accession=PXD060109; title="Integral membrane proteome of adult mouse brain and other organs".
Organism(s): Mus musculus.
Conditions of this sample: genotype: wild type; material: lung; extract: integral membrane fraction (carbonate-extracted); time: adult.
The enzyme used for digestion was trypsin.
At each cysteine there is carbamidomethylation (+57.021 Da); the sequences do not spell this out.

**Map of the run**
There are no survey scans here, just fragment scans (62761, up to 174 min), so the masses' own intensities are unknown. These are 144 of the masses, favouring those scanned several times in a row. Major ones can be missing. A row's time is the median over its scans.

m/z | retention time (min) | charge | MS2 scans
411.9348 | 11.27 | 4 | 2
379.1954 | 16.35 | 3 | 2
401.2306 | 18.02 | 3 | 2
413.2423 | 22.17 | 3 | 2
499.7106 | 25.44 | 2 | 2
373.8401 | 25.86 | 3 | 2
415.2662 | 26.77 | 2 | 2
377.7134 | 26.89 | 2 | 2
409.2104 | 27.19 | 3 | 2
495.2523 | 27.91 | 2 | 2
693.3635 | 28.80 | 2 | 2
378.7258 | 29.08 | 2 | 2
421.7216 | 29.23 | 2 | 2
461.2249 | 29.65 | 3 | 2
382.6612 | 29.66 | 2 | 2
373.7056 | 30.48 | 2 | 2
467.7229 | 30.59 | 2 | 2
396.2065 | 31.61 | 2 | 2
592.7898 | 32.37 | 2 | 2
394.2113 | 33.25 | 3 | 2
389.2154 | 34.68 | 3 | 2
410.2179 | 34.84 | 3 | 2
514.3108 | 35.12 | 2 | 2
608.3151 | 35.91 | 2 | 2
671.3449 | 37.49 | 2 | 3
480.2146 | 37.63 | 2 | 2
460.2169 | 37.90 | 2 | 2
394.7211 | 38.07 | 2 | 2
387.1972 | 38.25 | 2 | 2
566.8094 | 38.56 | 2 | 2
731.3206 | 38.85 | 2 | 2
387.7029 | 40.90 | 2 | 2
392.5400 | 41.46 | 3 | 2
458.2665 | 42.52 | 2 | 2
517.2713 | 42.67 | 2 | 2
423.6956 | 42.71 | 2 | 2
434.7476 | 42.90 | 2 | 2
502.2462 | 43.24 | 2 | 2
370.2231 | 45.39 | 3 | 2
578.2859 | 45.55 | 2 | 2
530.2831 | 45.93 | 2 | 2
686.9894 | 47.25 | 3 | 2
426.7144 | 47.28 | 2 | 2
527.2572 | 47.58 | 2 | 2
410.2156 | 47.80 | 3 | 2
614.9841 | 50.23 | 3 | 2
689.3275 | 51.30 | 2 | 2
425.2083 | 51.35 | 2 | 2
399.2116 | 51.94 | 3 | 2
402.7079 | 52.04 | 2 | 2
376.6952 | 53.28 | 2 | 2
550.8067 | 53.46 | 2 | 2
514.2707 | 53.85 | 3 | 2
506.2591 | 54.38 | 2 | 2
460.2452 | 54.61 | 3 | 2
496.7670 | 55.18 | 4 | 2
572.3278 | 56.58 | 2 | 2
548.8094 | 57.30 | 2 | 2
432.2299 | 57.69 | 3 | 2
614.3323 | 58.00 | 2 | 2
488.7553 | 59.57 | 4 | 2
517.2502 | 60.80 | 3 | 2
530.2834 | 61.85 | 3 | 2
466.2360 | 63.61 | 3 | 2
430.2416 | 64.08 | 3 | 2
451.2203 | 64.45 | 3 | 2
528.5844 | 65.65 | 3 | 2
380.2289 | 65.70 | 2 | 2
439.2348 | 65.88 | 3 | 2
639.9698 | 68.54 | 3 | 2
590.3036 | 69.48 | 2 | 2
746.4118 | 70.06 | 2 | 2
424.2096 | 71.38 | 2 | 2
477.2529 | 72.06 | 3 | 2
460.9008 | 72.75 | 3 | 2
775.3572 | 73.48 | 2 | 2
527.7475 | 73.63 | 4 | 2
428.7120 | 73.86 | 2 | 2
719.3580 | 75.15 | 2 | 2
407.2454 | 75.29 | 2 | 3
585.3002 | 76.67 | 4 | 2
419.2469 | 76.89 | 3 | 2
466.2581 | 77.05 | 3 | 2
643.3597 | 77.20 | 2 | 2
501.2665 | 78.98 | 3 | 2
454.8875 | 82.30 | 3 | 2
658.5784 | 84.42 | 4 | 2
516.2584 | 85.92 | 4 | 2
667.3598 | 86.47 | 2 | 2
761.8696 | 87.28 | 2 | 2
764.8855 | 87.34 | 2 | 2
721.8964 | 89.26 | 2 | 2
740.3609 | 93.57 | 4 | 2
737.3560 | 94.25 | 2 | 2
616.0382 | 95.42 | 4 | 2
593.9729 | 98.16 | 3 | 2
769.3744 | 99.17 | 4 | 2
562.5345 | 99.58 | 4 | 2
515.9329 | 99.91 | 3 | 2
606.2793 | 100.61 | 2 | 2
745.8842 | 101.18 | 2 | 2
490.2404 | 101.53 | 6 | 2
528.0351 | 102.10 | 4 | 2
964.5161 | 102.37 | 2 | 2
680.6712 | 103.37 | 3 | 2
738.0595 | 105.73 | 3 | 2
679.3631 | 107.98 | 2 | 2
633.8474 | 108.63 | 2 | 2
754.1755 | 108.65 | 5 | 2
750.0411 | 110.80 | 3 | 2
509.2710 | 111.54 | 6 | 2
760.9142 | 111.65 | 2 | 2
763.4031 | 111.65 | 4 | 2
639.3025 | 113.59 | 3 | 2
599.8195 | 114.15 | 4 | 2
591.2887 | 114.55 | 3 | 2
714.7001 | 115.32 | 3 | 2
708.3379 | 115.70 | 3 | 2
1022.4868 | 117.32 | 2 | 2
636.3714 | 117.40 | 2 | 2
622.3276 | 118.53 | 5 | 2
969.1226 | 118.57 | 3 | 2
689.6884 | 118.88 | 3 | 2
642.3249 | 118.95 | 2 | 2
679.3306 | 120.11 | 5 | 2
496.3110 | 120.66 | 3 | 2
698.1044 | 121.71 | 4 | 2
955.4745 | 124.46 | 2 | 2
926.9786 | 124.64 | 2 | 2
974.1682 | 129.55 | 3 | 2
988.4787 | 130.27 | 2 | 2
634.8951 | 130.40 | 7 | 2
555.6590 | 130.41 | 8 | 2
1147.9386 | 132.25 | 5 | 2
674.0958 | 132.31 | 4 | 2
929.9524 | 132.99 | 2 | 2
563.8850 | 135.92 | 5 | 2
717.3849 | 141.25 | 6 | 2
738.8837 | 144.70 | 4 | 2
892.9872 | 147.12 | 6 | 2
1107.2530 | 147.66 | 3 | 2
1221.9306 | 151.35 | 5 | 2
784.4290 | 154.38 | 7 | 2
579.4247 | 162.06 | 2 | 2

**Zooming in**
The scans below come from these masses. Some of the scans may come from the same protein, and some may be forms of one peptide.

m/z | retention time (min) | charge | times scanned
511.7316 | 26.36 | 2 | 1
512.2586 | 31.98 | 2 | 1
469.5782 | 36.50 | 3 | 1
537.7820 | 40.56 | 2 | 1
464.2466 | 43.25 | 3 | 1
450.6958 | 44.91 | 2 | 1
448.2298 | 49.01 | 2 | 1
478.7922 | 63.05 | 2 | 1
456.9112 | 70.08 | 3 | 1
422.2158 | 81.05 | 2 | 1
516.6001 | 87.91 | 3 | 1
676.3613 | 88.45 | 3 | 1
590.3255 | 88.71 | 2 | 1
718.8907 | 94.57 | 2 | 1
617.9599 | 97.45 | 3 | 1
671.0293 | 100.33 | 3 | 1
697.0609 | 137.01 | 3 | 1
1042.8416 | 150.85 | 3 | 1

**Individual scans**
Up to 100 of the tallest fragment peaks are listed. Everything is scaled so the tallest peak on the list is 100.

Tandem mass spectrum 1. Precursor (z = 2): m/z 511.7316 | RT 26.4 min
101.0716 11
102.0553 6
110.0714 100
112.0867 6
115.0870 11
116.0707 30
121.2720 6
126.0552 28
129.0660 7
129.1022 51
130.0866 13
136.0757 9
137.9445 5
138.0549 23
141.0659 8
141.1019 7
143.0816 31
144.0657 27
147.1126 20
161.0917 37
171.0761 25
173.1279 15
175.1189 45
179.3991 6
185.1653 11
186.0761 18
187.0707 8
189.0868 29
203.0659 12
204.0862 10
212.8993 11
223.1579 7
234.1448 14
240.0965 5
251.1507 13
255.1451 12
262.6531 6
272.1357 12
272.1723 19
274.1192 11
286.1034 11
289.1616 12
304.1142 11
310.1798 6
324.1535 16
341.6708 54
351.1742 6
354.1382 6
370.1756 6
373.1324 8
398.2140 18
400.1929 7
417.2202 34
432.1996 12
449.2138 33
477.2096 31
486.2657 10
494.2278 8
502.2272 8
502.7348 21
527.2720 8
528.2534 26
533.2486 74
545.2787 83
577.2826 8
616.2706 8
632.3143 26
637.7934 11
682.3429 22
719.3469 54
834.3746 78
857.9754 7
Candidate: STDSVTCPR
Est. probability: 99%
Other possibilities: none found
Source protein: CD177 antigen (Cd177, Q8R2S8)
Peak identities: y1 +R = 175.1189; y2 +P = 272.1723; y3 +C = 432.1996; y4 +T = 533.2486; y5 +V = 632.3143; y6 +S = 719.3469; y7 +D = 834.3746; b2 +ST = 189.0868; b3 +D = 304.1142; y2-NH3 = 255.1451; y6-H2O²⁺ = 351.1742; b2-H2O = 171.0761; b3-H2O = 286.1034; b4-H2O = 373.1324; a2 = 161.0917; R-NH3 immonium = 112.0867

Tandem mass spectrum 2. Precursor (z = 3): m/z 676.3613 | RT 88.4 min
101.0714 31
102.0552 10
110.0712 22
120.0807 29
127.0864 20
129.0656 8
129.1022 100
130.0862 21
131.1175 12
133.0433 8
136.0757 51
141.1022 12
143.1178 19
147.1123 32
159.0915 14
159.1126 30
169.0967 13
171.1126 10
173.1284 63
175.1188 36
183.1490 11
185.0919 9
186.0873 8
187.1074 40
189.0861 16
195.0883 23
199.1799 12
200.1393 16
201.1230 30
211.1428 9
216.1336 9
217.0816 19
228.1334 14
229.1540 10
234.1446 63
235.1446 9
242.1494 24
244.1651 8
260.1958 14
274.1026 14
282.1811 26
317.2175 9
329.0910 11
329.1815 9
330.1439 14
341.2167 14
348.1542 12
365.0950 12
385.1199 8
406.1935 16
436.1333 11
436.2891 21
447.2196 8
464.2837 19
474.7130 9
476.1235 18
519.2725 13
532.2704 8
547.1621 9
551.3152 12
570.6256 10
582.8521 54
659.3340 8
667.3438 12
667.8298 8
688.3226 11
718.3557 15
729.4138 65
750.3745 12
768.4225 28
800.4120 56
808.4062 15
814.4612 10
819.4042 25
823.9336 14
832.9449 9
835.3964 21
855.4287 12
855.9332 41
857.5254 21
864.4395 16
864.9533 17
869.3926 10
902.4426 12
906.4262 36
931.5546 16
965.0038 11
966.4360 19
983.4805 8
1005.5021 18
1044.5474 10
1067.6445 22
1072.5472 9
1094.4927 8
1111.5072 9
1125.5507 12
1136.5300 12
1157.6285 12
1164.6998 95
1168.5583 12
Candidate: VSIQGCM[+15.9949]APPIKPLLGDSK
Est. probability: 99%
Other possibilities: none found
Source protein: CD177 antigen (Cd177, Q8R2S8)
Peak identities: y1 +K = 147.1123; y2 +S = 234.1446; y4 +GD = 406.1935; y5 +L = 519.2725; y7 +PL = 729.4138; y10 +PIK = 1067.6445; y11 +P = 1164.6998; y11²⁺ = 582.8521; y15²⁺ = 800.4120; y16²⁺ +Q = 864.4395; b2 +VS = 187.1074; y1-H2O = 129.1022; y1-NH3 = 130.0862; y2-H2O = 216.1336; y4-NH3²⁺ = 195.0883; y16-H2O²⁺ = 855.4287; y16-NH3²⁺ = 855.9332; b2-H2O = 169.0967; b3-H2O = 282.1811; a2 = 159.1126; int. SIQ = 329.1815; int. GCM[+15.9949] = 365.0950; int. GCM[+15.9949]A = 436.1333; int. PPIK = 436.2891; Q immonium = 101.0714; C(cam) immonium = 133.0433

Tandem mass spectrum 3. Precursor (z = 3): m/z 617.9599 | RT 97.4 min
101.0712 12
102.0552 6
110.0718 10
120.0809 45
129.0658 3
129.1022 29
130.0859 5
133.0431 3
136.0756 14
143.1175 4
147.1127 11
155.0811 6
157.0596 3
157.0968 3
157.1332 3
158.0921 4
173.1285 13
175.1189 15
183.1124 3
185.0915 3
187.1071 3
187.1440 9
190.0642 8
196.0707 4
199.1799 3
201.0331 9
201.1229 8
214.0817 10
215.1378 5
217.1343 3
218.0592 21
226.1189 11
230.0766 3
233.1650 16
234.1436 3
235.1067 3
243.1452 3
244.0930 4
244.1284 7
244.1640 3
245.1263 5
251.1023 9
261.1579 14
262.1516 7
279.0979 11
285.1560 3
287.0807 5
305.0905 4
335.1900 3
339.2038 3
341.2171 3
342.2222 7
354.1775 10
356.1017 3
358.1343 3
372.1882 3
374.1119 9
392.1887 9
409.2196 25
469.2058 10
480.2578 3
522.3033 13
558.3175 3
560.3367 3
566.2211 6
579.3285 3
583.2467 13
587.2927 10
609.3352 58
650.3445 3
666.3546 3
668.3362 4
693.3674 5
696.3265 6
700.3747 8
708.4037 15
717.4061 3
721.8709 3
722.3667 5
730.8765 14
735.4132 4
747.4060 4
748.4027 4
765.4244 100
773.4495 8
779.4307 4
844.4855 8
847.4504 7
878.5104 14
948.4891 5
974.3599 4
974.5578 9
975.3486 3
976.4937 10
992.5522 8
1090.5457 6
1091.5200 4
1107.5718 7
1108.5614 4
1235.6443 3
Candidate: GCSSPGAQDNIGVSIFSR
Est. probability: 99%
Other possibilities: none found
Source protein: CD177 antigen (Cd177, Q8R2S8)
Peak identities: y1 +R = 175.1189; y2 +S = 262.1516; y3 +F = 409.2196; y4 +I = 522.3033; y5 +S = 609.3352; y6 +V = 708.4037; y7 +G = 765.4244; y8 +I = 878.5104; y9 +N = 992.5522; y10 +D = 1107.5718; y11 +Q = 1235.6443; y14²⁺ +PGA = 730.8765; b2 +GC = 218.0592; b3 +S = 305.0905; b10 = 974.3599; y1-NH3 = 158.0921; y2-NH3 = 245.1263; y3-NH3 = 392.1887; y7-NH3 = 748.4027; y10-NH3 = 1090.5457; y14-H2O²⁺ = 721.8709; y14-NH3²⁺ = 722.3667; b3-H2O = 287.0807; b4-H2O = 374.1119; a2 = 190.0642; int. GA = 129.0658; int. GV-CO = 129.1022; int. PG = 155.0811; int. GV = 157.0968; int. SI-CO = 173.1285; int. SI-H2O = 183.1124; int. SP = 185.0915; int. VS = 187.1071; int. SI = 201.1229; int. PGA = 226.1189; int. DN = 230.0766; int. FS = 235.1067; int. QD = 244.0930; int. GVS = 244.1284; int. NIG = 285.1560; int. PGAQ = 354.1775; int. QDN = 358.1343; int. PGAQD = 469.2058; int. PGAQDN = 583.2467; Q immonium = 101.0712; F immonium = 120.0809; C(cam) immonium = 133.0431
Likely co-fragmented peptide: RAPFDLFENK, 2+, precursor 618.82. Ions: y1 = 147.1127; y2 = 261.1579; b5 = 587.2927; b6 = 700.3747; b7 = 847.4504; b8 = 976.4937

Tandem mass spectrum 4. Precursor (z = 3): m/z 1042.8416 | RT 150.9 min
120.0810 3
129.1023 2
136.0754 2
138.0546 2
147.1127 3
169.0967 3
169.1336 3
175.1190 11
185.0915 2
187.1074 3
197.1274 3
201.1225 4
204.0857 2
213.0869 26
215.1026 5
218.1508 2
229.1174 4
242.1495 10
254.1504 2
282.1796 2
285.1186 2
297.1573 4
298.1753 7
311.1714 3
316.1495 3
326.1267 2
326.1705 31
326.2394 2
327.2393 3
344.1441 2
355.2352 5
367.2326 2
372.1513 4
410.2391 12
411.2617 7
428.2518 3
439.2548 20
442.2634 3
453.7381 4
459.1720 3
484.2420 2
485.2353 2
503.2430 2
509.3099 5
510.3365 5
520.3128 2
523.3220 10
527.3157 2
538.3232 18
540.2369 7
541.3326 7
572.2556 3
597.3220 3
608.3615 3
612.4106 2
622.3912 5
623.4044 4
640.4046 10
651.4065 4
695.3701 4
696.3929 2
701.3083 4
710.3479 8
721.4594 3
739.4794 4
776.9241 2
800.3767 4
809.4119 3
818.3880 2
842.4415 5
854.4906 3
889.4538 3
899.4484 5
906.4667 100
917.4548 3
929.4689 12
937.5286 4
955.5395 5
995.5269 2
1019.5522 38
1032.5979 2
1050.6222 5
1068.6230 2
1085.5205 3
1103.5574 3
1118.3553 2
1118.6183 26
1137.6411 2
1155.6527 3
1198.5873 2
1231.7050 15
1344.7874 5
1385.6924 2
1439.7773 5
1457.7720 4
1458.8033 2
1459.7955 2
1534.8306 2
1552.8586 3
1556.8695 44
Candidate: DVTPAIMEDDELALDLDDLLSFSYQVAK
Est. probability: 90%
Other possibilities: none found
Source protein: Mast/stem cell growth factor receptor Kit (Kit, P05532)
Peak identities: y1 +K = 147.1127; y2 +A = 218.1508; y6 = 695.3701; y7 +F = 842.4415; y8 +S = 929.4689; y10 +LL = 1155.6527; y12 +DD = 1385.6924; b2 +DV = 215.1026; b3 +T = 316.1495; b5 +PA = 484.2420; b6 +I = 597.3220; y1-H2O = 129.1023; y2-NH3 = 201.1225; y4-NH3 = 428.2518; y10-H2O = 1137.6411; b7-H2O = 710.3479; a2 = 187.1074; F immonium = 120.0810; Y immonium = 136.0754
Likely co-fragmented peptide: AGLLSVVVDTLSSNTIPDILVIPVGISYDR, 3+, precursor 1042.92. Ions: y1 = 175.1190; b3 = 242.1495; b4 = 355.2352; b5 = 442.2634; y4 = 540.2369; b6 = 541.3326; b7 = 640.4046; y7 = 809.4119; y8 = 906.4667; b10 = 955.5395; y9 = 1019.5522; b11 = 1068.6230; y10 = 1118.6183; y11 = 1231.7050; y12 = 1344.7874; y14 = 1556.8695

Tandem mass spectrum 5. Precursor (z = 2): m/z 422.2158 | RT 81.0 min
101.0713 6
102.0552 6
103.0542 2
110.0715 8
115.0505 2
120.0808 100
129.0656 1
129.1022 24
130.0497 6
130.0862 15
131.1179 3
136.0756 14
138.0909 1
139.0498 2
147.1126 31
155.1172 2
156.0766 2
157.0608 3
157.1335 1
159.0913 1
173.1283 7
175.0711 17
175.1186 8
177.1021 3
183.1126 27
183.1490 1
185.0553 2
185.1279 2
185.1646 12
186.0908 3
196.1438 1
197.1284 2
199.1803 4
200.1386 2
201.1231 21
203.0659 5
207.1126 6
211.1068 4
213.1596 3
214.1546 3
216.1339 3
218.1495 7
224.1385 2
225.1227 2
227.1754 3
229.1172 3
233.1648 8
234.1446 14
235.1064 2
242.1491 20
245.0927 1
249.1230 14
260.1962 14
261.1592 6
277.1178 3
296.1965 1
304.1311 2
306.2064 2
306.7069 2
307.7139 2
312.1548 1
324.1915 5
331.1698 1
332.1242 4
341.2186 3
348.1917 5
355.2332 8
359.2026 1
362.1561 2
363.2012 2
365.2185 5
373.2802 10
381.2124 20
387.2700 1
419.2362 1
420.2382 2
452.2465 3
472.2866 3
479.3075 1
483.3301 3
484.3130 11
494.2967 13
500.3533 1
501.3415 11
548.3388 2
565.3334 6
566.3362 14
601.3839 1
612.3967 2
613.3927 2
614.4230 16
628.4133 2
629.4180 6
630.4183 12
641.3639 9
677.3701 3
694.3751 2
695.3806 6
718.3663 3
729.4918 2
Candidate: DSFIFSK
Est. probability: 99%
Other possibilities: none found
Source protein: Mast/stem cell growth factor receptor Kit (Kit, P05532)
Peak identities: y1 +K = 147.1126; y2 +S = 234.1446; y3 +F = 381.2124; y4 +I = 494.2967; y5 +F = 641.3639; b2 +DS = 203.0659; y1-H2O = 129.1022; y1-NH3 = 130.0862; y2-H2O = 216.1339; y3-H2O = 363.2012; b2-H2O = 185.0553; b3-H2O = 332.1242; a2 = 175.0711; int. SFI = 348.1917; F immonium = 120.0808

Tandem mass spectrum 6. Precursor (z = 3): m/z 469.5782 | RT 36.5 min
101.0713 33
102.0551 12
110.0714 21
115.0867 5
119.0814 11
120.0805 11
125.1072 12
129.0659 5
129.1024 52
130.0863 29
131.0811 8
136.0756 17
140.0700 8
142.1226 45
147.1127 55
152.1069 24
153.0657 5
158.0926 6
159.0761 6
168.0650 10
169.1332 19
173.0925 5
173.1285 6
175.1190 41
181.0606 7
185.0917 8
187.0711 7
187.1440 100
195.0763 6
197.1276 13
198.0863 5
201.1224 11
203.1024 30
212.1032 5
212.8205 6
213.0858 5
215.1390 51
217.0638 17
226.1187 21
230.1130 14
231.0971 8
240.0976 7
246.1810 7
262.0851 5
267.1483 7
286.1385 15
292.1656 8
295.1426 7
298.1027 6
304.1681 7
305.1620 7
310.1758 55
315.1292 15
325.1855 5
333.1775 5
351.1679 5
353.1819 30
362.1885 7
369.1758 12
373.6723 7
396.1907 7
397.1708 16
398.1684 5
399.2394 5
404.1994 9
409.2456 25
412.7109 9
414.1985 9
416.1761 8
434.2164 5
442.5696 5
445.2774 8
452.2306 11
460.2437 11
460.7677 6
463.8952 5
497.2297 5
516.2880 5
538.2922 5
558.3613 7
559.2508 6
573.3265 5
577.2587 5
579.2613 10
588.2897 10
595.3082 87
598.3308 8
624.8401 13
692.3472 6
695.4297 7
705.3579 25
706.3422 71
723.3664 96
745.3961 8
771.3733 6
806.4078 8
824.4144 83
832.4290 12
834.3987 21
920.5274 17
Candidate: M[+15.9949]NPQPQHIAQVK
Est. probability: 90%
Other possibilities: none found
Source protein: Mast/stem cell growth factor receptor Kit (Kit, P05532)
Peak identities: y1 +K = 147.1127; y2 +V = 246.1810; y4 +AQ = 445.2774; y5 +I = 558.3613; y8 +PQH = 920.5274; y8²⁺ = 460.7677; y10²⁺ +PQ = 573.3265; b2 +M[+15.9949]N = 262.0851; y1-H2O = 129.1024; y1-NH3 = 130.0863; y9-NH3²⁺ = 516.2880; b2-CH4SO = 198.0863; b3-CH4SO = 295.1426; b7-H2O²⁺ = 416.1761; Q immonium = 101.0713; H immonium = 110.0714

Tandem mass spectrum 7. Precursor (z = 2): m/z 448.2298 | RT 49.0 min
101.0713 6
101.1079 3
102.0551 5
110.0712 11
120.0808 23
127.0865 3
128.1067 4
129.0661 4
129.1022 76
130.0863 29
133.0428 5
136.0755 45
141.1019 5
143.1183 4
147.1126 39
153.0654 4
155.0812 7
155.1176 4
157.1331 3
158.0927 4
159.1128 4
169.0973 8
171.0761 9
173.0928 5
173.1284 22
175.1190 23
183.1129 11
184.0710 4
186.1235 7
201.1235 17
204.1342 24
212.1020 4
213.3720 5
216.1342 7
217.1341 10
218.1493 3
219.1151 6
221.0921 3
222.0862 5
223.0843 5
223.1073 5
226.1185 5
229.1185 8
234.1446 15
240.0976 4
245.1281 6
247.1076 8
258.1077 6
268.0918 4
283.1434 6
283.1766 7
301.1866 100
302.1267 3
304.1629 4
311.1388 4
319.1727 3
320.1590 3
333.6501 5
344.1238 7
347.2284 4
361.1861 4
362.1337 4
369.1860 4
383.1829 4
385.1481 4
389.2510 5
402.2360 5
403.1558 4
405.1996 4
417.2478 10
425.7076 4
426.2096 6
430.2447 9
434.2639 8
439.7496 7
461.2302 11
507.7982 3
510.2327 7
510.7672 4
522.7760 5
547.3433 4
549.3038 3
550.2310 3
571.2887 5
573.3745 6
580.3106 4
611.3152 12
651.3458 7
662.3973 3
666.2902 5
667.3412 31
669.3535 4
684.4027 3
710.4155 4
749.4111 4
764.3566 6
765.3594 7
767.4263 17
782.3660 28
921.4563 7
Candidate: IDSYIER
Est. probability: 99%
Other possibilities: none found
Source protein: Mast/stem cell growth factor receptor Kit (Kit, P05532)
Peak identities: y1 +R = 175.1190; y2 +E = 304.1629; y3 +I = 417.2478; y4 +Y = 580.3106; y5 +S = 667.3412; y6 +D = 782.3660; b2 +ID = 229.1185; y1-NH3 = 158.0927; y6-H2O = 764.3566; a2 = 201.1235; E immonium = 102.0551; Y immonium = 136.0755
Likely co-fragmented peptide: KGYLSLSK, 2+, precursor 448.27. Ions: y1 = 147.1126; b2 = 186.1235; y2 = 234.1446; y3 = 347.2284; y4 = 434.2639; y5 = 547.3433; b5 = 549.3038; y7 = 767.4263

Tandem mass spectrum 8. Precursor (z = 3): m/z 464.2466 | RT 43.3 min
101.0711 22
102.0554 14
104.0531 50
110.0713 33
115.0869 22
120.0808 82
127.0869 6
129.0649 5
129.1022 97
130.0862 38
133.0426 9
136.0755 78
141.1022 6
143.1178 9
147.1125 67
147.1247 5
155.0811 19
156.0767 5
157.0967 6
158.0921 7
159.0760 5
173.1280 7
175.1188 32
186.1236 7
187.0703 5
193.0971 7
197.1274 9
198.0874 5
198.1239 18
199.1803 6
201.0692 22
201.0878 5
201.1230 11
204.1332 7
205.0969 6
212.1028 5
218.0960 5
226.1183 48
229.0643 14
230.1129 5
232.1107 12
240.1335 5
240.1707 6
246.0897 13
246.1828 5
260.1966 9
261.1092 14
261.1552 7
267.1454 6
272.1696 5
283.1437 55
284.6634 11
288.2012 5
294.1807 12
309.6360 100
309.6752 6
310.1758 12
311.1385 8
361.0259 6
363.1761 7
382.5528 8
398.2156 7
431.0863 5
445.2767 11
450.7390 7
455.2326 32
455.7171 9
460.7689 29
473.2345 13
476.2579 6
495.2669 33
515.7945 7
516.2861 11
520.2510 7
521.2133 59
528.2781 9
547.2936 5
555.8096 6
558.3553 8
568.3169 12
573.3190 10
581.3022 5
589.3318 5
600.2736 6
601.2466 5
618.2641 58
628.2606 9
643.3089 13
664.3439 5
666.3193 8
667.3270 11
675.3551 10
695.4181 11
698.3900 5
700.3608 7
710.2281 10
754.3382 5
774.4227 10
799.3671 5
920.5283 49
Compared with scan 6, this peptide measures about 15.99 Da lighter. Recurring here: scan 6's y1, y2, y4, y5, y8, y8²⁺ and y10²⁺. Shifted by that mass: that scan's b2 to 246.0897.
Candidate: MNPQPQHIAQVK
Est. probability: 99%
Other possibilities: none found
Source protein: Mast/stem cell growth factor receptor Kit (Kit, P05532)
Peak identities: y1 +K = 147.1125; y2 +V = 246.1828; y4 +AQ = 445.2767; y5 +I = 558.3553; y6 +H = 695.4181; y8 +PQ = 920.5283; y8²⁺ = 460.7689; y10²⁺ +PQ = 573.3190; y10³⁺ = 382.5528; b2 +MN = 246.0897; y1-H2O = 129.1022; y1-NH3 = 130.0862; y9-NH3²⁺ = 516.2861; b2-NH3 = 229.0643; a2 = 218.0960; int. PQH = 363.1761; int. PQHI = 476.2579; int. PQHIA = 547.2936; int. PQHIAQ = 675.3551; Q immonium = 101.0711; M immonium = 104.0531; H immonium = 110.0713

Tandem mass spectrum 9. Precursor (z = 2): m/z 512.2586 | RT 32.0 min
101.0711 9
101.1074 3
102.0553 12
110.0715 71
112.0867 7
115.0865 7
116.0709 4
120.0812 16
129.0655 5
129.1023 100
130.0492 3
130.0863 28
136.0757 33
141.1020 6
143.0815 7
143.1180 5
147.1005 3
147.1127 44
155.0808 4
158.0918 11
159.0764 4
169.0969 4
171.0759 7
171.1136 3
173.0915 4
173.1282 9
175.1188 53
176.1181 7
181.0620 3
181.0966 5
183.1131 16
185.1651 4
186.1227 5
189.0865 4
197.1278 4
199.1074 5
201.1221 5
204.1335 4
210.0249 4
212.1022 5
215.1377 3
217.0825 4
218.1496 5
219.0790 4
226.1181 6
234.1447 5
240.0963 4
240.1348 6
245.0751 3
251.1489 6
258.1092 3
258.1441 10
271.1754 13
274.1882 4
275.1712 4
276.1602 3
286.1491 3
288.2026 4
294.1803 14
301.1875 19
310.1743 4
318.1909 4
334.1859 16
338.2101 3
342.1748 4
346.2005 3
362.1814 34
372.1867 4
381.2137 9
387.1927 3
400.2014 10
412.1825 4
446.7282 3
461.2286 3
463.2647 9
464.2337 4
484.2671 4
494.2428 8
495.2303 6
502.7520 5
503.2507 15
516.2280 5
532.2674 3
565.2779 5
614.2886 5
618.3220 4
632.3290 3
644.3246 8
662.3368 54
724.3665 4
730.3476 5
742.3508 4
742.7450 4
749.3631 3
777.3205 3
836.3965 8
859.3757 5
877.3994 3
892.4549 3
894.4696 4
Candidate: [-17.0265]-QLHPTSTEK
Est. probability: 99%
Other possibilities: none found
Source protein: Phospholipid-transporting ATPase IF (Atp11b, Q6DFW5)
Peak identities: y1 +K = 147.1127; y2 +E = 276.1602; y4 +ST = 464.2337; y5 +T = 565.2779; y6 +P = 662.3368; y7²⁺ +H = 400.2014; b3 +[-17.0265]-QLH = 362.1814; b8 = 877.3994; y1-H2O = 129.1023; y1-NH3 = 130.0863; y2-H2O = 258.1441; y6-H2O = 644.3246; y8-H2O = 894.4696; b7-H2O = 730.3476; a2 = 197.1278; a3 = 334.1859; precursor-H2O²⁺ = 503.2507; int. PTSTE = 516.2280; Q immonium = 101.0711; K immonium = 101.1074; E immonium = 102.0553; H immonium = 110.0715

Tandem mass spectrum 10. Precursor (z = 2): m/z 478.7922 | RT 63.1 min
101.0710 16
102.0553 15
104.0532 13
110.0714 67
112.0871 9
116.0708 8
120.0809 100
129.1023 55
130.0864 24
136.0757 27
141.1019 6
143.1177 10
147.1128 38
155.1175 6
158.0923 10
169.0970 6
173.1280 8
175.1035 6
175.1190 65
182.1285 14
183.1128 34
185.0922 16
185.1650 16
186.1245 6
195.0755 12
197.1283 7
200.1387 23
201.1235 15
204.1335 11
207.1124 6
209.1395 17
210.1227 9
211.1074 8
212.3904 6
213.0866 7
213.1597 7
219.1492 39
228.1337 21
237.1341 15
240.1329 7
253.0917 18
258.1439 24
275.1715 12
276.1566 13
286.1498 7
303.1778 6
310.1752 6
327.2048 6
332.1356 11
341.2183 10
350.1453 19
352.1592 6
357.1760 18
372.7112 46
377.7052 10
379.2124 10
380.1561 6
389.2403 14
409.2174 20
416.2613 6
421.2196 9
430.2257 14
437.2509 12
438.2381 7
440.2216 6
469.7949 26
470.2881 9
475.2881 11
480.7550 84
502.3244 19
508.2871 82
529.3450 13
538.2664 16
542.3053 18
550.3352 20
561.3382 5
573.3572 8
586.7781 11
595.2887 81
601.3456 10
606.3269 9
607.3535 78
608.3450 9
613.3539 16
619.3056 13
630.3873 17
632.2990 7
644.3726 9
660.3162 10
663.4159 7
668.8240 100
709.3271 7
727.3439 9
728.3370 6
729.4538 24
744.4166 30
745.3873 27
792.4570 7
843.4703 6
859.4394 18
Candidate: QVVQLIEK
Est. probability: 99%
Other possibilities: none found
Source protein: Mast/stem cell growth factor receptor Kit (Kit, P05532)
Peak identities: y1 +K = 147.1128; y2 +E = 276.1566; y3 +I = 389.2403; y4 +L = 502.3244; y5 +Q = 630.3873; y6 +V = 729.4538; b2 +QV = 228.1337; b3 +V = 327.2048; y1-H2O = 129.1023; y1-NH3 = 130.0864; y2-H2O = 258.1439; y5-NH3 = 613.3539; b2-H2O = 210.1227; b2-NH3 = 211.1074; b3-NH3 = 310.1752; b4-H2O = 437.2509; b4-NH3 = 438.2381; b5-H2O = 550.3352; b6-H2O = 663.4159; b7-H2O = 792.4570; a1 = 101.0710; a2 = 200.1387; precursor-H2O²⁺ = 469.7949; precursor-NH3²⁺ = 470.2881; E immonium = 102.0553

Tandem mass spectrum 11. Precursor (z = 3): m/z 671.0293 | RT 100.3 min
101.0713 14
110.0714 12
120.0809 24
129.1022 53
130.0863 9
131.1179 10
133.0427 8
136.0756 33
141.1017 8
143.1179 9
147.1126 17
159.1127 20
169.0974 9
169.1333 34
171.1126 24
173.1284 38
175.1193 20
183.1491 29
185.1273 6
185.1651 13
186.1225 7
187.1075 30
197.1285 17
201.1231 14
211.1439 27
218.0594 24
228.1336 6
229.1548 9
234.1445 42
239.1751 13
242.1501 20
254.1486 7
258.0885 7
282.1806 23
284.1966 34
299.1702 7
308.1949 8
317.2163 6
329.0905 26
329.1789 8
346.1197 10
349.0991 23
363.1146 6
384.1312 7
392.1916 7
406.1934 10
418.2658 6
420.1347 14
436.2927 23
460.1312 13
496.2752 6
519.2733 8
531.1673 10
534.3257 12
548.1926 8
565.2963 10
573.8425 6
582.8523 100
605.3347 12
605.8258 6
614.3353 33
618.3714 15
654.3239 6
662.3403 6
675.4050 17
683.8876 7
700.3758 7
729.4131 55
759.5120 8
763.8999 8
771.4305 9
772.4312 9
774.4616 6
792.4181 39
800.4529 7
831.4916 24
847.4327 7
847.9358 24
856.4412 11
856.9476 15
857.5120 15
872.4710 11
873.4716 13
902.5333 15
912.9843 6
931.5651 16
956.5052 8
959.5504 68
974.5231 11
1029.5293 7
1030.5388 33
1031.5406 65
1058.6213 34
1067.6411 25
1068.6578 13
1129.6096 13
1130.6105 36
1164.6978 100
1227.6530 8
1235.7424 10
Against scan 2, this peptide measures about 16.00 Da lighter. Recurring here: scan 2's y1, y2, y4, y5, y7, y10, y11 and y11²⁺. Shifted by that mass, divided by the ion's charge: scan 2's y15²⁺ to 792.4181, y16²⁺ to 856.4412.
Candidate: VSIQGCMAPPIKPLLGDSK
Est. probability: 99%
Other possibilities: none found
Source protein: CD177 antigen (Cd177, Q8R2S8)
Peak identities: y1 +K = 147.1126; y2 +S = 234.1445; y4 +GD = 406.1934; y5 +L = 519.2733; y7 +PL = 729.4131; y8 +K = 857.5120; y10 +PI = 1067.6411; y10²⁺ = 534.3257; y11 +P = 1164.6978; y11²⁺ = 582.8523; y12 +A = 1235.7424; y12²⁺ = 618.3714; y13²⁺ +M = 683.8876; y14²⁺ +C = 763.8999; y15²⁺ +G = 792.4181; y16²⁺ +Q = 856.4412; y17²⁺ +I = 912.9843; y18²⁺ +S = 956.5052; b2 +VS = 187.1075; y1-H2O = 129.1022; y1-NH3 = 130.0863; y11-H2O²⁺ = 573.8425; y16-H2O²⁺ = 847.4327; y16-NH3²⁺ = 847.9358; b2-H2O = 169.0974; b3-H2O = 282.1806; a2 = 159.1127; int. IQG = 299.1702; int. PPI = 308.1949; int. SIQ = 329.1789; int. QGC = 346.1197; int. GCM = 349.0991; int. CMA = 363.1146; int. GCMA = 420.1347; int. PPIK = 436.2927; int. PLLGD = 496.2752; Q immonium = 101.0713; C(cam) immonium = 133.0427; y16²⁺ 13C = 856.9476
Likely co-fragmented peptide: VAIVGAGVSGLASIK, 2+, precursor 671.41. Ions: b2 = 171.1126; b3 = 284.1966; y4 = 418.2658; y7 = 675.4050; y9 = 831.4916; y10 = 902.5333; y11 = 959.5504; y12 = 1058.6213

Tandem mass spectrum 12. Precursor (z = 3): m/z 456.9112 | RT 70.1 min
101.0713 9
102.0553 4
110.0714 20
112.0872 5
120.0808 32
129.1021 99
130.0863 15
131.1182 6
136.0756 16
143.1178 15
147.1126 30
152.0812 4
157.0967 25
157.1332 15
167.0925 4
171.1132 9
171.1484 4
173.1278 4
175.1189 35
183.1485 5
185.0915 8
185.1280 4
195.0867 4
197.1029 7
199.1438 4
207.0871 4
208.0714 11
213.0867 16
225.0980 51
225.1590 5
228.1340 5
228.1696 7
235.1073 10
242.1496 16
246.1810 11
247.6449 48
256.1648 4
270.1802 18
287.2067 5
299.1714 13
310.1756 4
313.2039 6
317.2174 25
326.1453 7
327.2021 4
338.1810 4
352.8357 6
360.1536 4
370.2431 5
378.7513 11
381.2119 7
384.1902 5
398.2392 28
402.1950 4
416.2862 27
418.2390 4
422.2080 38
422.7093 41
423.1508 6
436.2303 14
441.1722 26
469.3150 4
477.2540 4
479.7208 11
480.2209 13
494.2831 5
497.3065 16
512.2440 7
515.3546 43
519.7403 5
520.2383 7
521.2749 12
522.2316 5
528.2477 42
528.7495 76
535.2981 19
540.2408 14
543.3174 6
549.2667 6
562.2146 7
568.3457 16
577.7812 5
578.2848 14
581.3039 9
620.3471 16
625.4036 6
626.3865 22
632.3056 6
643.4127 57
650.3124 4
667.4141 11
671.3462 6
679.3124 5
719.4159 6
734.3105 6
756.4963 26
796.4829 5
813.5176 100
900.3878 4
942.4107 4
Candidate: KGDTFTVVCTIK
Est. probability: 90%
Other possibilities: none found
Source protein: Mast/stem cell growth factor receptor Kit (Kit, P05532)
Peak identities: y1 +K = 147.1126; y4 +CTI = 521.2749; y5 +V = 620.3471; y6 +V = 719.4159; b4 = 402.1950; b5 +F = 549.2667; b6 +T = 650.3124; y1-H2O = 129.1021; y1-NH3 = 130.0863; b4-H2O = 384.1902; b6-H2O = 632.3056; F immonium = 120.0808
Likely co-fragmented peptide: VGLQVVAVK, 2+, precursor 456.80. Ions: b2 = 157.0967; y2 = 246.1810; b3 = 270.1802; y3 = 317.2174; b4 = 398.2392; y4 = 416.2862; b5 = 497.3065; y5 = 515.3546; y6 = 643.4127; b7 = 667.4141; y7 = 756.4963; y8 = 813.5176

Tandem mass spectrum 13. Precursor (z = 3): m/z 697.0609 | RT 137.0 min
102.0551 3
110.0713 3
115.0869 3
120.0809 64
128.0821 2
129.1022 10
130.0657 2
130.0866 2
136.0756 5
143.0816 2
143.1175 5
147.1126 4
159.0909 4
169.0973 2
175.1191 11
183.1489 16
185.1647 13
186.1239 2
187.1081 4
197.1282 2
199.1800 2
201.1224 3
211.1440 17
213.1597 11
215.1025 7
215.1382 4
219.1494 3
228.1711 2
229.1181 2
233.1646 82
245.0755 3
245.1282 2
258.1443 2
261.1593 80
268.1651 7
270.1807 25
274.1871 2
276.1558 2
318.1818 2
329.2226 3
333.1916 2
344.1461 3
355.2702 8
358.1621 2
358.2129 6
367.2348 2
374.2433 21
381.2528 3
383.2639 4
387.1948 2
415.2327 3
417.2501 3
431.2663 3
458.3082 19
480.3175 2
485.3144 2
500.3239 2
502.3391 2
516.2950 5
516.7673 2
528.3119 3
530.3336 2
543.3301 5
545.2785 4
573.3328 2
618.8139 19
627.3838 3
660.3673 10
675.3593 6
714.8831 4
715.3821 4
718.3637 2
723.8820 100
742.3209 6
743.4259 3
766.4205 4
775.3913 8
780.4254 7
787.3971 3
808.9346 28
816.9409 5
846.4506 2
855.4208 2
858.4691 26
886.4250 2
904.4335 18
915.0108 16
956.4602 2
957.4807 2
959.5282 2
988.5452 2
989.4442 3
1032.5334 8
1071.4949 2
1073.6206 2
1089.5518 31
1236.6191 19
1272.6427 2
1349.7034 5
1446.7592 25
Candidate: LFLVGLPLFGKEDSDALVR
Est. probability: 99%
Other possibilities: none found
Source protein: Mast/stem cell growth factor receptor Kit (Kit, P05532)
Peak identities: y1 +R = 175.1191; y2 +V = 274.1871; y4 +AL = 458.3082; y5 +D = 573.3328; y6 +S = 660.3673; y7 +D = 775.3913; y8 +E = 904.4335; y9 +K = 1032.5334; y9²⁺ = 516.7673; y10 +G = 1089.5518; y10²⁺ = 545.2785; y11 +F = 1236.6191; y11²⁺ = 618.8139; y12 +L = 1349.7034; y12²⁺ = 675.3593; y13 +P = 1446.7592; y13²⁺ = 723.8820; y14²⁺ +L = 780.4254; y15²⁺ +G = 808.9346; y16²⁺ +V = 858.4691; y17²⁺ +L = 915.0108; y18²⁺ +F = 988.5452; b2 +LF = 261.1593; b3 +L = 374.2433; b5 +VG = 530.3336; y8-H2O = 886.4250; y13-H2O²⁺ = 714.8831; a2 = 233.1646; a5 = 502.3391; int. LP-CO = 183.1489; int. LV-CO = 185.1647; int. GK = 186.1239; int. LP = 211.1440; int. LV = 213.1597; int. ED = 245.0755; int. KE = 258.1443; int. GLP = 268.1651; int. LVG = 270.1807; int. LFG = 318.1818; int. FGK = 333.1916; int. PLF = 358.2129; int. VGLP = 367.2348; int. LVGL = 383.2639; int. PLFG = 415.2327; int. FLVG = 417.2501; int. PLFGK = 543.3301; E immonium = 102.0551; F immonium = 120.0809; y13-H2O²⁺ 13C = 715.3821

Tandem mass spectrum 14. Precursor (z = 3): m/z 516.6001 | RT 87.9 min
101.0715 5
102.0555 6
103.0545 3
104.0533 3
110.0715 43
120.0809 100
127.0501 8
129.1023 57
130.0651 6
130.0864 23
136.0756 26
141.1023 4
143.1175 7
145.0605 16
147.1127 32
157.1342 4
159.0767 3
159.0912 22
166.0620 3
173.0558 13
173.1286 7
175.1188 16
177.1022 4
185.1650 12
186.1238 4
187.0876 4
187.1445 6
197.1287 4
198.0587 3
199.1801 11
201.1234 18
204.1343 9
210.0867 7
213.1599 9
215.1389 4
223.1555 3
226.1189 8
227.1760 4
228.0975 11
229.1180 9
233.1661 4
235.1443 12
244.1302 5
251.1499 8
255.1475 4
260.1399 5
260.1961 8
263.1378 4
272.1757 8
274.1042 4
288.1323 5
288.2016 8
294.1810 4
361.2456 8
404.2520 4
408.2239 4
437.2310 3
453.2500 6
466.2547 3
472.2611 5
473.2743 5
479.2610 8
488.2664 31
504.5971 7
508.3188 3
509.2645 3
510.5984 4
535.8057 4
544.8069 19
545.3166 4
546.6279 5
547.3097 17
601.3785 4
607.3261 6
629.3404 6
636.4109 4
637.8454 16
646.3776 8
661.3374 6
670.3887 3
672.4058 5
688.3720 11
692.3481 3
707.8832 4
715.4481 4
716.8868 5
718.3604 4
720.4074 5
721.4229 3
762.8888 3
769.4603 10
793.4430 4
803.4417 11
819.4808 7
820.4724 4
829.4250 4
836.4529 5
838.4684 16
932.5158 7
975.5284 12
Candidate: DGTWLHSDKFTLK
Est. probability: 99%
Other possibilities: none found
Source protein: Mast/stem cell growth factor receptor Kit (Kit, P05532)
Peak identities: y1 +K = 147.1127; y2 +L = 260.1961; y3 +T = 361.2456; y4 +F = 508.3188; y5 +K = 636.4109; y7 +SD = 838.4684; y8 +H = 975.5284; y8²⁺ = 488.2664; y9²⁺ +L = 544.8069; y10²⁺ +W = 637.8454; y11²⁺ +T = 688.3720; y12²⁺ +G = 716.8868; b2 +DG = 173.0558; b3 +T = 274.1042; y1-H2O = 129.1023; y1-NH3 = 130.0864; y8-H2O²⁺ = 479.2610; y9-H2O²⁺ = 535.8057; y10-NH3²⁺ = 629.3404; y12-H2O²⁺ = 707.8832; b12-H2O²⁺ = 692.3481; a2 = 145.0605; precursor-H2O³⁺ = 510.5984; int. GT = 159.0767; int. TL-CO = 187.1445; int. TL-H2O = 197.1287; int. TL = 215.1389; int. LH-CO = 223.1555; int. DK = 244.1302; int. LH = 251.1499; int. TW-CO = 260.1399; int. TW = 288.1323; int. WLH = 437.2310; H immonium = 110.0715; F immonium = 120.0809; W immonium = 159.0912

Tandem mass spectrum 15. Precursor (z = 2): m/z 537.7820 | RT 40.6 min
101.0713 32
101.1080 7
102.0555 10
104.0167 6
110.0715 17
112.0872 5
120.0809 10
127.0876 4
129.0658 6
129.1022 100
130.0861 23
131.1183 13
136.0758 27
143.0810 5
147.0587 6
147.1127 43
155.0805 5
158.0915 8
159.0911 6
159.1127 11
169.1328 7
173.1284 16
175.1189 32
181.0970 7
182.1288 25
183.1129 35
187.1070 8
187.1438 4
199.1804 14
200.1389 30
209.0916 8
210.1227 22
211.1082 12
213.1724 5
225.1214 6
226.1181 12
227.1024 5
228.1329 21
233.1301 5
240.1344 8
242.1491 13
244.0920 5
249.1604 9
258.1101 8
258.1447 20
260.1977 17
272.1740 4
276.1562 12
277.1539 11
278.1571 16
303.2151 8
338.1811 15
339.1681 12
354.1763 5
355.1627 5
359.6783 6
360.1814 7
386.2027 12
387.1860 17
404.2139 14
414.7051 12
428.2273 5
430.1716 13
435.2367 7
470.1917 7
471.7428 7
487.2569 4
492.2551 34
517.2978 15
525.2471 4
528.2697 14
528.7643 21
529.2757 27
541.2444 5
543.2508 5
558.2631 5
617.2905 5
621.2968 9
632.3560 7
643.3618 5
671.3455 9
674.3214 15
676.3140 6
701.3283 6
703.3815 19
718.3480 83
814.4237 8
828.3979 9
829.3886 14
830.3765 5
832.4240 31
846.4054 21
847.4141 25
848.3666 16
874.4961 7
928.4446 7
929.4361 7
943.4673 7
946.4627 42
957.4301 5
Candidate: KNEWIQEK
Est. probability: 99%
Other possibilities: none found
Source protein: Mast/stem cell growth factor receptor Kit (Kit, P05532)
Peak identities: y1 +K = 147.1127; y2 +E = 276.1562; y3 +Q = 404.2139; y4 +I = 517.2978; y5 +W = 703.3815; y6 +E = 832.4240; y7 +N = 946.4627; b4 = 558.2631; b5 +I = 671.3455; b7 +QE = 928.4446; y1-H2O = 129.1022; y1-NH3 = 130.0861; y2-H2O = 258.1447; y3-H2O = 386.2027; y3-NH3 = 387.1860; y6-H2O = 814.4237; y7-NH3 = 929.4361; b2-NH3 = 226.1181; b3-H2O = 354.1763; b3-NH3 = 355.1627; b4-NH3 = 541.2444; a1 = 101.1080; precursor-NH3²⁺ = 529.2757; int. WIQ = 428.2273; int. NEW = 430.1716; Q immonium = 101.0713; E immonium = 102.0555; W immonium = 159.0911

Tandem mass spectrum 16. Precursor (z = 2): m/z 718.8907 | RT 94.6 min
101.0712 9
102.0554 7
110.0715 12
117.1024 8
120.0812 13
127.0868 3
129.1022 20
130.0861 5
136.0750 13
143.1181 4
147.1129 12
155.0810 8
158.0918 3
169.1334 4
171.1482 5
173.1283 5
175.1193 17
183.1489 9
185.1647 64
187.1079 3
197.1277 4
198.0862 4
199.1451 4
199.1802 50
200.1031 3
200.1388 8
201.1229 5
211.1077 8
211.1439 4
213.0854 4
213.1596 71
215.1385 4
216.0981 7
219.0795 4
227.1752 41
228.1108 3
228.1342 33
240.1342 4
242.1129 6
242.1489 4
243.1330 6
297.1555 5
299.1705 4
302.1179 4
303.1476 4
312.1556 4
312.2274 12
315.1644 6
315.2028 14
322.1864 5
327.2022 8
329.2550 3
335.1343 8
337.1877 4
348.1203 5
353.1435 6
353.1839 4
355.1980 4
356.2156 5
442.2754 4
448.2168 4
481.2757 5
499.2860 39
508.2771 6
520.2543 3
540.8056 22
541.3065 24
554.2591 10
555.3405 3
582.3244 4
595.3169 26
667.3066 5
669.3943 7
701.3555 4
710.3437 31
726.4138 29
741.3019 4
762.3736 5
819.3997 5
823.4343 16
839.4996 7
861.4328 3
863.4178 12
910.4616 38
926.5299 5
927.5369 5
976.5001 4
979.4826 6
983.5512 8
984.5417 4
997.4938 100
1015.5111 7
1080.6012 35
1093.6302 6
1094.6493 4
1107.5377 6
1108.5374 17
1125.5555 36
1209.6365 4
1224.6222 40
Candidate: LVVQSSIDSSVFR
Est. probability: 99%
Other possibilities: none found
Source protein: Mast/stem cell growth factor receptor Kit (Kit, P05532)
Peak identities: y1 +R = 175.1193; y2 +F = 322.1864; y5 +SSV = 595.3169; y6 +D = 710.3437; y7 +I = 823.4343; y8 +S = 910.4616; y9 +S = 997.4938; y10 +Q = 1125.5555; y11 +V = 1224.6222; b2 +LV = 213.1596; b3 +V = 312.2274; y1-NH3 = 158.0918; y9-H2O = 979.4826; y10-H2O = 1107.5377; y10-NH3 = 1108.5374; a2 = 185.1647; int. VV-CO = 171.1482; int. SI-CO = 173.1283; int. SV = 187.1079; int. QS-H2O = 198.0862; int. VV = 199.1451; int. VQ-CO = 200.1388; int. SI = 201.1229; int. QS = 216.0981; int. VQ = 228.1342; int. VQS-H2O = 297.1555; int. VQS = 315.1644; int. VVQ = 327.2022; Q immonium = 101.0712; F immonium = 120.0812
Likely co-fragmented peptide: LLEPGSLGGIPSPAK, 2+, precursor 718.41. Ions: y1 = 147.1129; b2 = 227.1752; y3 = 315.2028; b3 = 356.2156; y5 = 499.2860; y7 = 669.3943; y8 = 726.4138; y9 = 839.4996; y10 = 926.5299; y11 = 983.5512; y12 = 1080.6012

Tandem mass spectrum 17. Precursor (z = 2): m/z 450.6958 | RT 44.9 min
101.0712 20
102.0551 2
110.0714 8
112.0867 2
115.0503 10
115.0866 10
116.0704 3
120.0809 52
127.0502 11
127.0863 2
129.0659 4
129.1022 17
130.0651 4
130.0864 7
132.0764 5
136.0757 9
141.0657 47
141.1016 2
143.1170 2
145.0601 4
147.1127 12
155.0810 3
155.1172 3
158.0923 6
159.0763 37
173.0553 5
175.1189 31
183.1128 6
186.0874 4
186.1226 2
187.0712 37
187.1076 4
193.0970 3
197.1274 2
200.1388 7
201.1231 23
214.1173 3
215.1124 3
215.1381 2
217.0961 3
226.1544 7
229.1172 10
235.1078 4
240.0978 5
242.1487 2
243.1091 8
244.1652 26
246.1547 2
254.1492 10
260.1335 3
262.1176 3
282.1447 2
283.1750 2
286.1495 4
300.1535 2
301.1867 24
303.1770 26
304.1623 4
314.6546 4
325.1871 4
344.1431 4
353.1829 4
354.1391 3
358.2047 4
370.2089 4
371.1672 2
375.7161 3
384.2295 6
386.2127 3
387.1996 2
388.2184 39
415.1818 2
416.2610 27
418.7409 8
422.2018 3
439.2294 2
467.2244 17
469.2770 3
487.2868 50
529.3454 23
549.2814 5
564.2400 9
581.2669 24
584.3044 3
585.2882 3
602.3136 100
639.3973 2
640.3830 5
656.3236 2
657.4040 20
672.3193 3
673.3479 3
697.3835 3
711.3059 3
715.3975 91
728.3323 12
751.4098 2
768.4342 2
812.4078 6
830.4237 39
Candidate: GDFNYER
Est. probability: 98%
Other possibilities: none found
Source protein: Mast/stem cell growth factor receptor Kit (Kit, P05532)
Peak identities: y1 +R = 175.1189; y2 +E = 304.1623; y3 +Y = 467.2244; y4 +N = 581.2669; y5 +F = 728.3323; b2 +GD = 173.0553; y1-NH3 = 158.0923; y2-H2O = 286.1495; y4-NH3 = 564.2400; y5-NH3 = 711.3059; a2 = 145.0601; E immonium = 102.0551; R-NH3 immonium = 112.0867; F immonium = 120.0809; Y immonium = 136.0757

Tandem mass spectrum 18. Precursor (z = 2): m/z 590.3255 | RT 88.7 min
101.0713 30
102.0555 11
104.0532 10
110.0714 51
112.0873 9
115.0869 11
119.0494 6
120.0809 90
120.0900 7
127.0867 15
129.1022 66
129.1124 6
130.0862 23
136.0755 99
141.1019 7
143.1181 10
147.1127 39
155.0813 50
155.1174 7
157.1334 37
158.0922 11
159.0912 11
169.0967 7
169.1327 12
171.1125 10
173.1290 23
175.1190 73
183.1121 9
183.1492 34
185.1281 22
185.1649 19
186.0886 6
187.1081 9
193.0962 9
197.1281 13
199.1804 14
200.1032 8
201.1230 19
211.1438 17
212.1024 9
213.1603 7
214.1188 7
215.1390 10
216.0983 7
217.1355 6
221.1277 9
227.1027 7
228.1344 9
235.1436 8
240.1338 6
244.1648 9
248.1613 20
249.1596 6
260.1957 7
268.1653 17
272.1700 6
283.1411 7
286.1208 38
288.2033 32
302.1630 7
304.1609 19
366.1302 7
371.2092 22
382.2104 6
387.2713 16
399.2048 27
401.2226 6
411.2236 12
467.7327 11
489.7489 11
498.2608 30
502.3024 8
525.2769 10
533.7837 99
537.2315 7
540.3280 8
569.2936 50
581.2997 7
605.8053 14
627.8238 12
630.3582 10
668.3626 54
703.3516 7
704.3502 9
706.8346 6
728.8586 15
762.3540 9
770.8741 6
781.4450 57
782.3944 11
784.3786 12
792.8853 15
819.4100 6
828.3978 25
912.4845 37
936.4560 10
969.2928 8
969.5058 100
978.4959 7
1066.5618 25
Candidate: LPGMLVASYTK
Est. probability: 99%
Other possibilities: none found
Source protein: CD177 antigen (Cd177, Q8R2S8)
Peak identities: y1 +K = 147.1127; y2 +T = 248.1613; y3 +Y = 411.2236; y4 +S = 498.2608; y5 +A = 569.2936; y6 +V = 668.3626; y7 +L = 781.4450; y8 +M = 912.4845; y9 +G = 969.5058; y10 +P = 1066.5618; y10²⁺ = 533.7837; b2 +LP = 211.1438; b3 +G = 268.1653; b4 +M = 399.2048; y1-H2O = 129.1022; y1-NH3 = 130.0862; a2 = 183.1492; a4 = 371.2092; int. PGM = 286.1208; int. GMLV = 401.2226; M immonium = 104.0532; Y immonium = 136.0755

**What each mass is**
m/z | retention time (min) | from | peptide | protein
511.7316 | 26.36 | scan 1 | STDSVTCPR | Cd177
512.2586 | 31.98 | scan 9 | [-17.0265]-QLHPTSTEK | Atp11b
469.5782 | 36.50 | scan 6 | M[+15.9949]NPQPQHIAQVK | Kit
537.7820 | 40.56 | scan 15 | KNEWIQEK | Kit
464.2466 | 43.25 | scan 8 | MNPQPQHIAQVK | Kit
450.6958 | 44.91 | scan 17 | GDFNYER | Kit
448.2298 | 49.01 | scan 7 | IDSYIER | Kit
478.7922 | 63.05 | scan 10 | QVVQLIEK | Kit
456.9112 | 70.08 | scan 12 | KGDTFTVVCTIK | Kit
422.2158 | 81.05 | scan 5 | DSFIFSK | Kit
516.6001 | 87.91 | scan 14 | DGTWLHSDKFTLK | Kit
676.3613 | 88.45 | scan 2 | VSIQGCM[+15.9949]APPIKPLLGDSK | Cd177
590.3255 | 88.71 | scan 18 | LPGMLVASYTK | Cd177
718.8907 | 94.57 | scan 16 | LVVQSSIDSSVFR | Kit
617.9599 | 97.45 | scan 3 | GCSSPGAQDNIGVSIFSR | Cd177
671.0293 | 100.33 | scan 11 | VSIQGCMAPPIKPLLGDSK | Cd177
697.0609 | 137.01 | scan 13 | LFLVGLPLFGKEDSDALVR | Kit
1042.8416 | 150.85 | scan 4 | DVTPAIMEDDELALDLDDLLSFSYQVAK | Kit

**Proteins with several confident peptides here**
- Scans 1, 2, 3, 11 and 18: 4 peptides of CD177 antigen (Cd177, Q8R2S8). These scans cover residues 644-672, 717-725 and 746-764 of its 817 residues.
- Scans 4, 5, 6, 7, 8, 10, 12, 13, 14, 15, 16 and 17: 11 peptides of Mast/stem cell growth factor receptor Kit (Kit, P05532). These scans cover residues 80-87, 118-136, 192-204, 226-237, 250-261, 268-274, 475-487, 690-696, 746-780 and 921-928 of its 979 residues.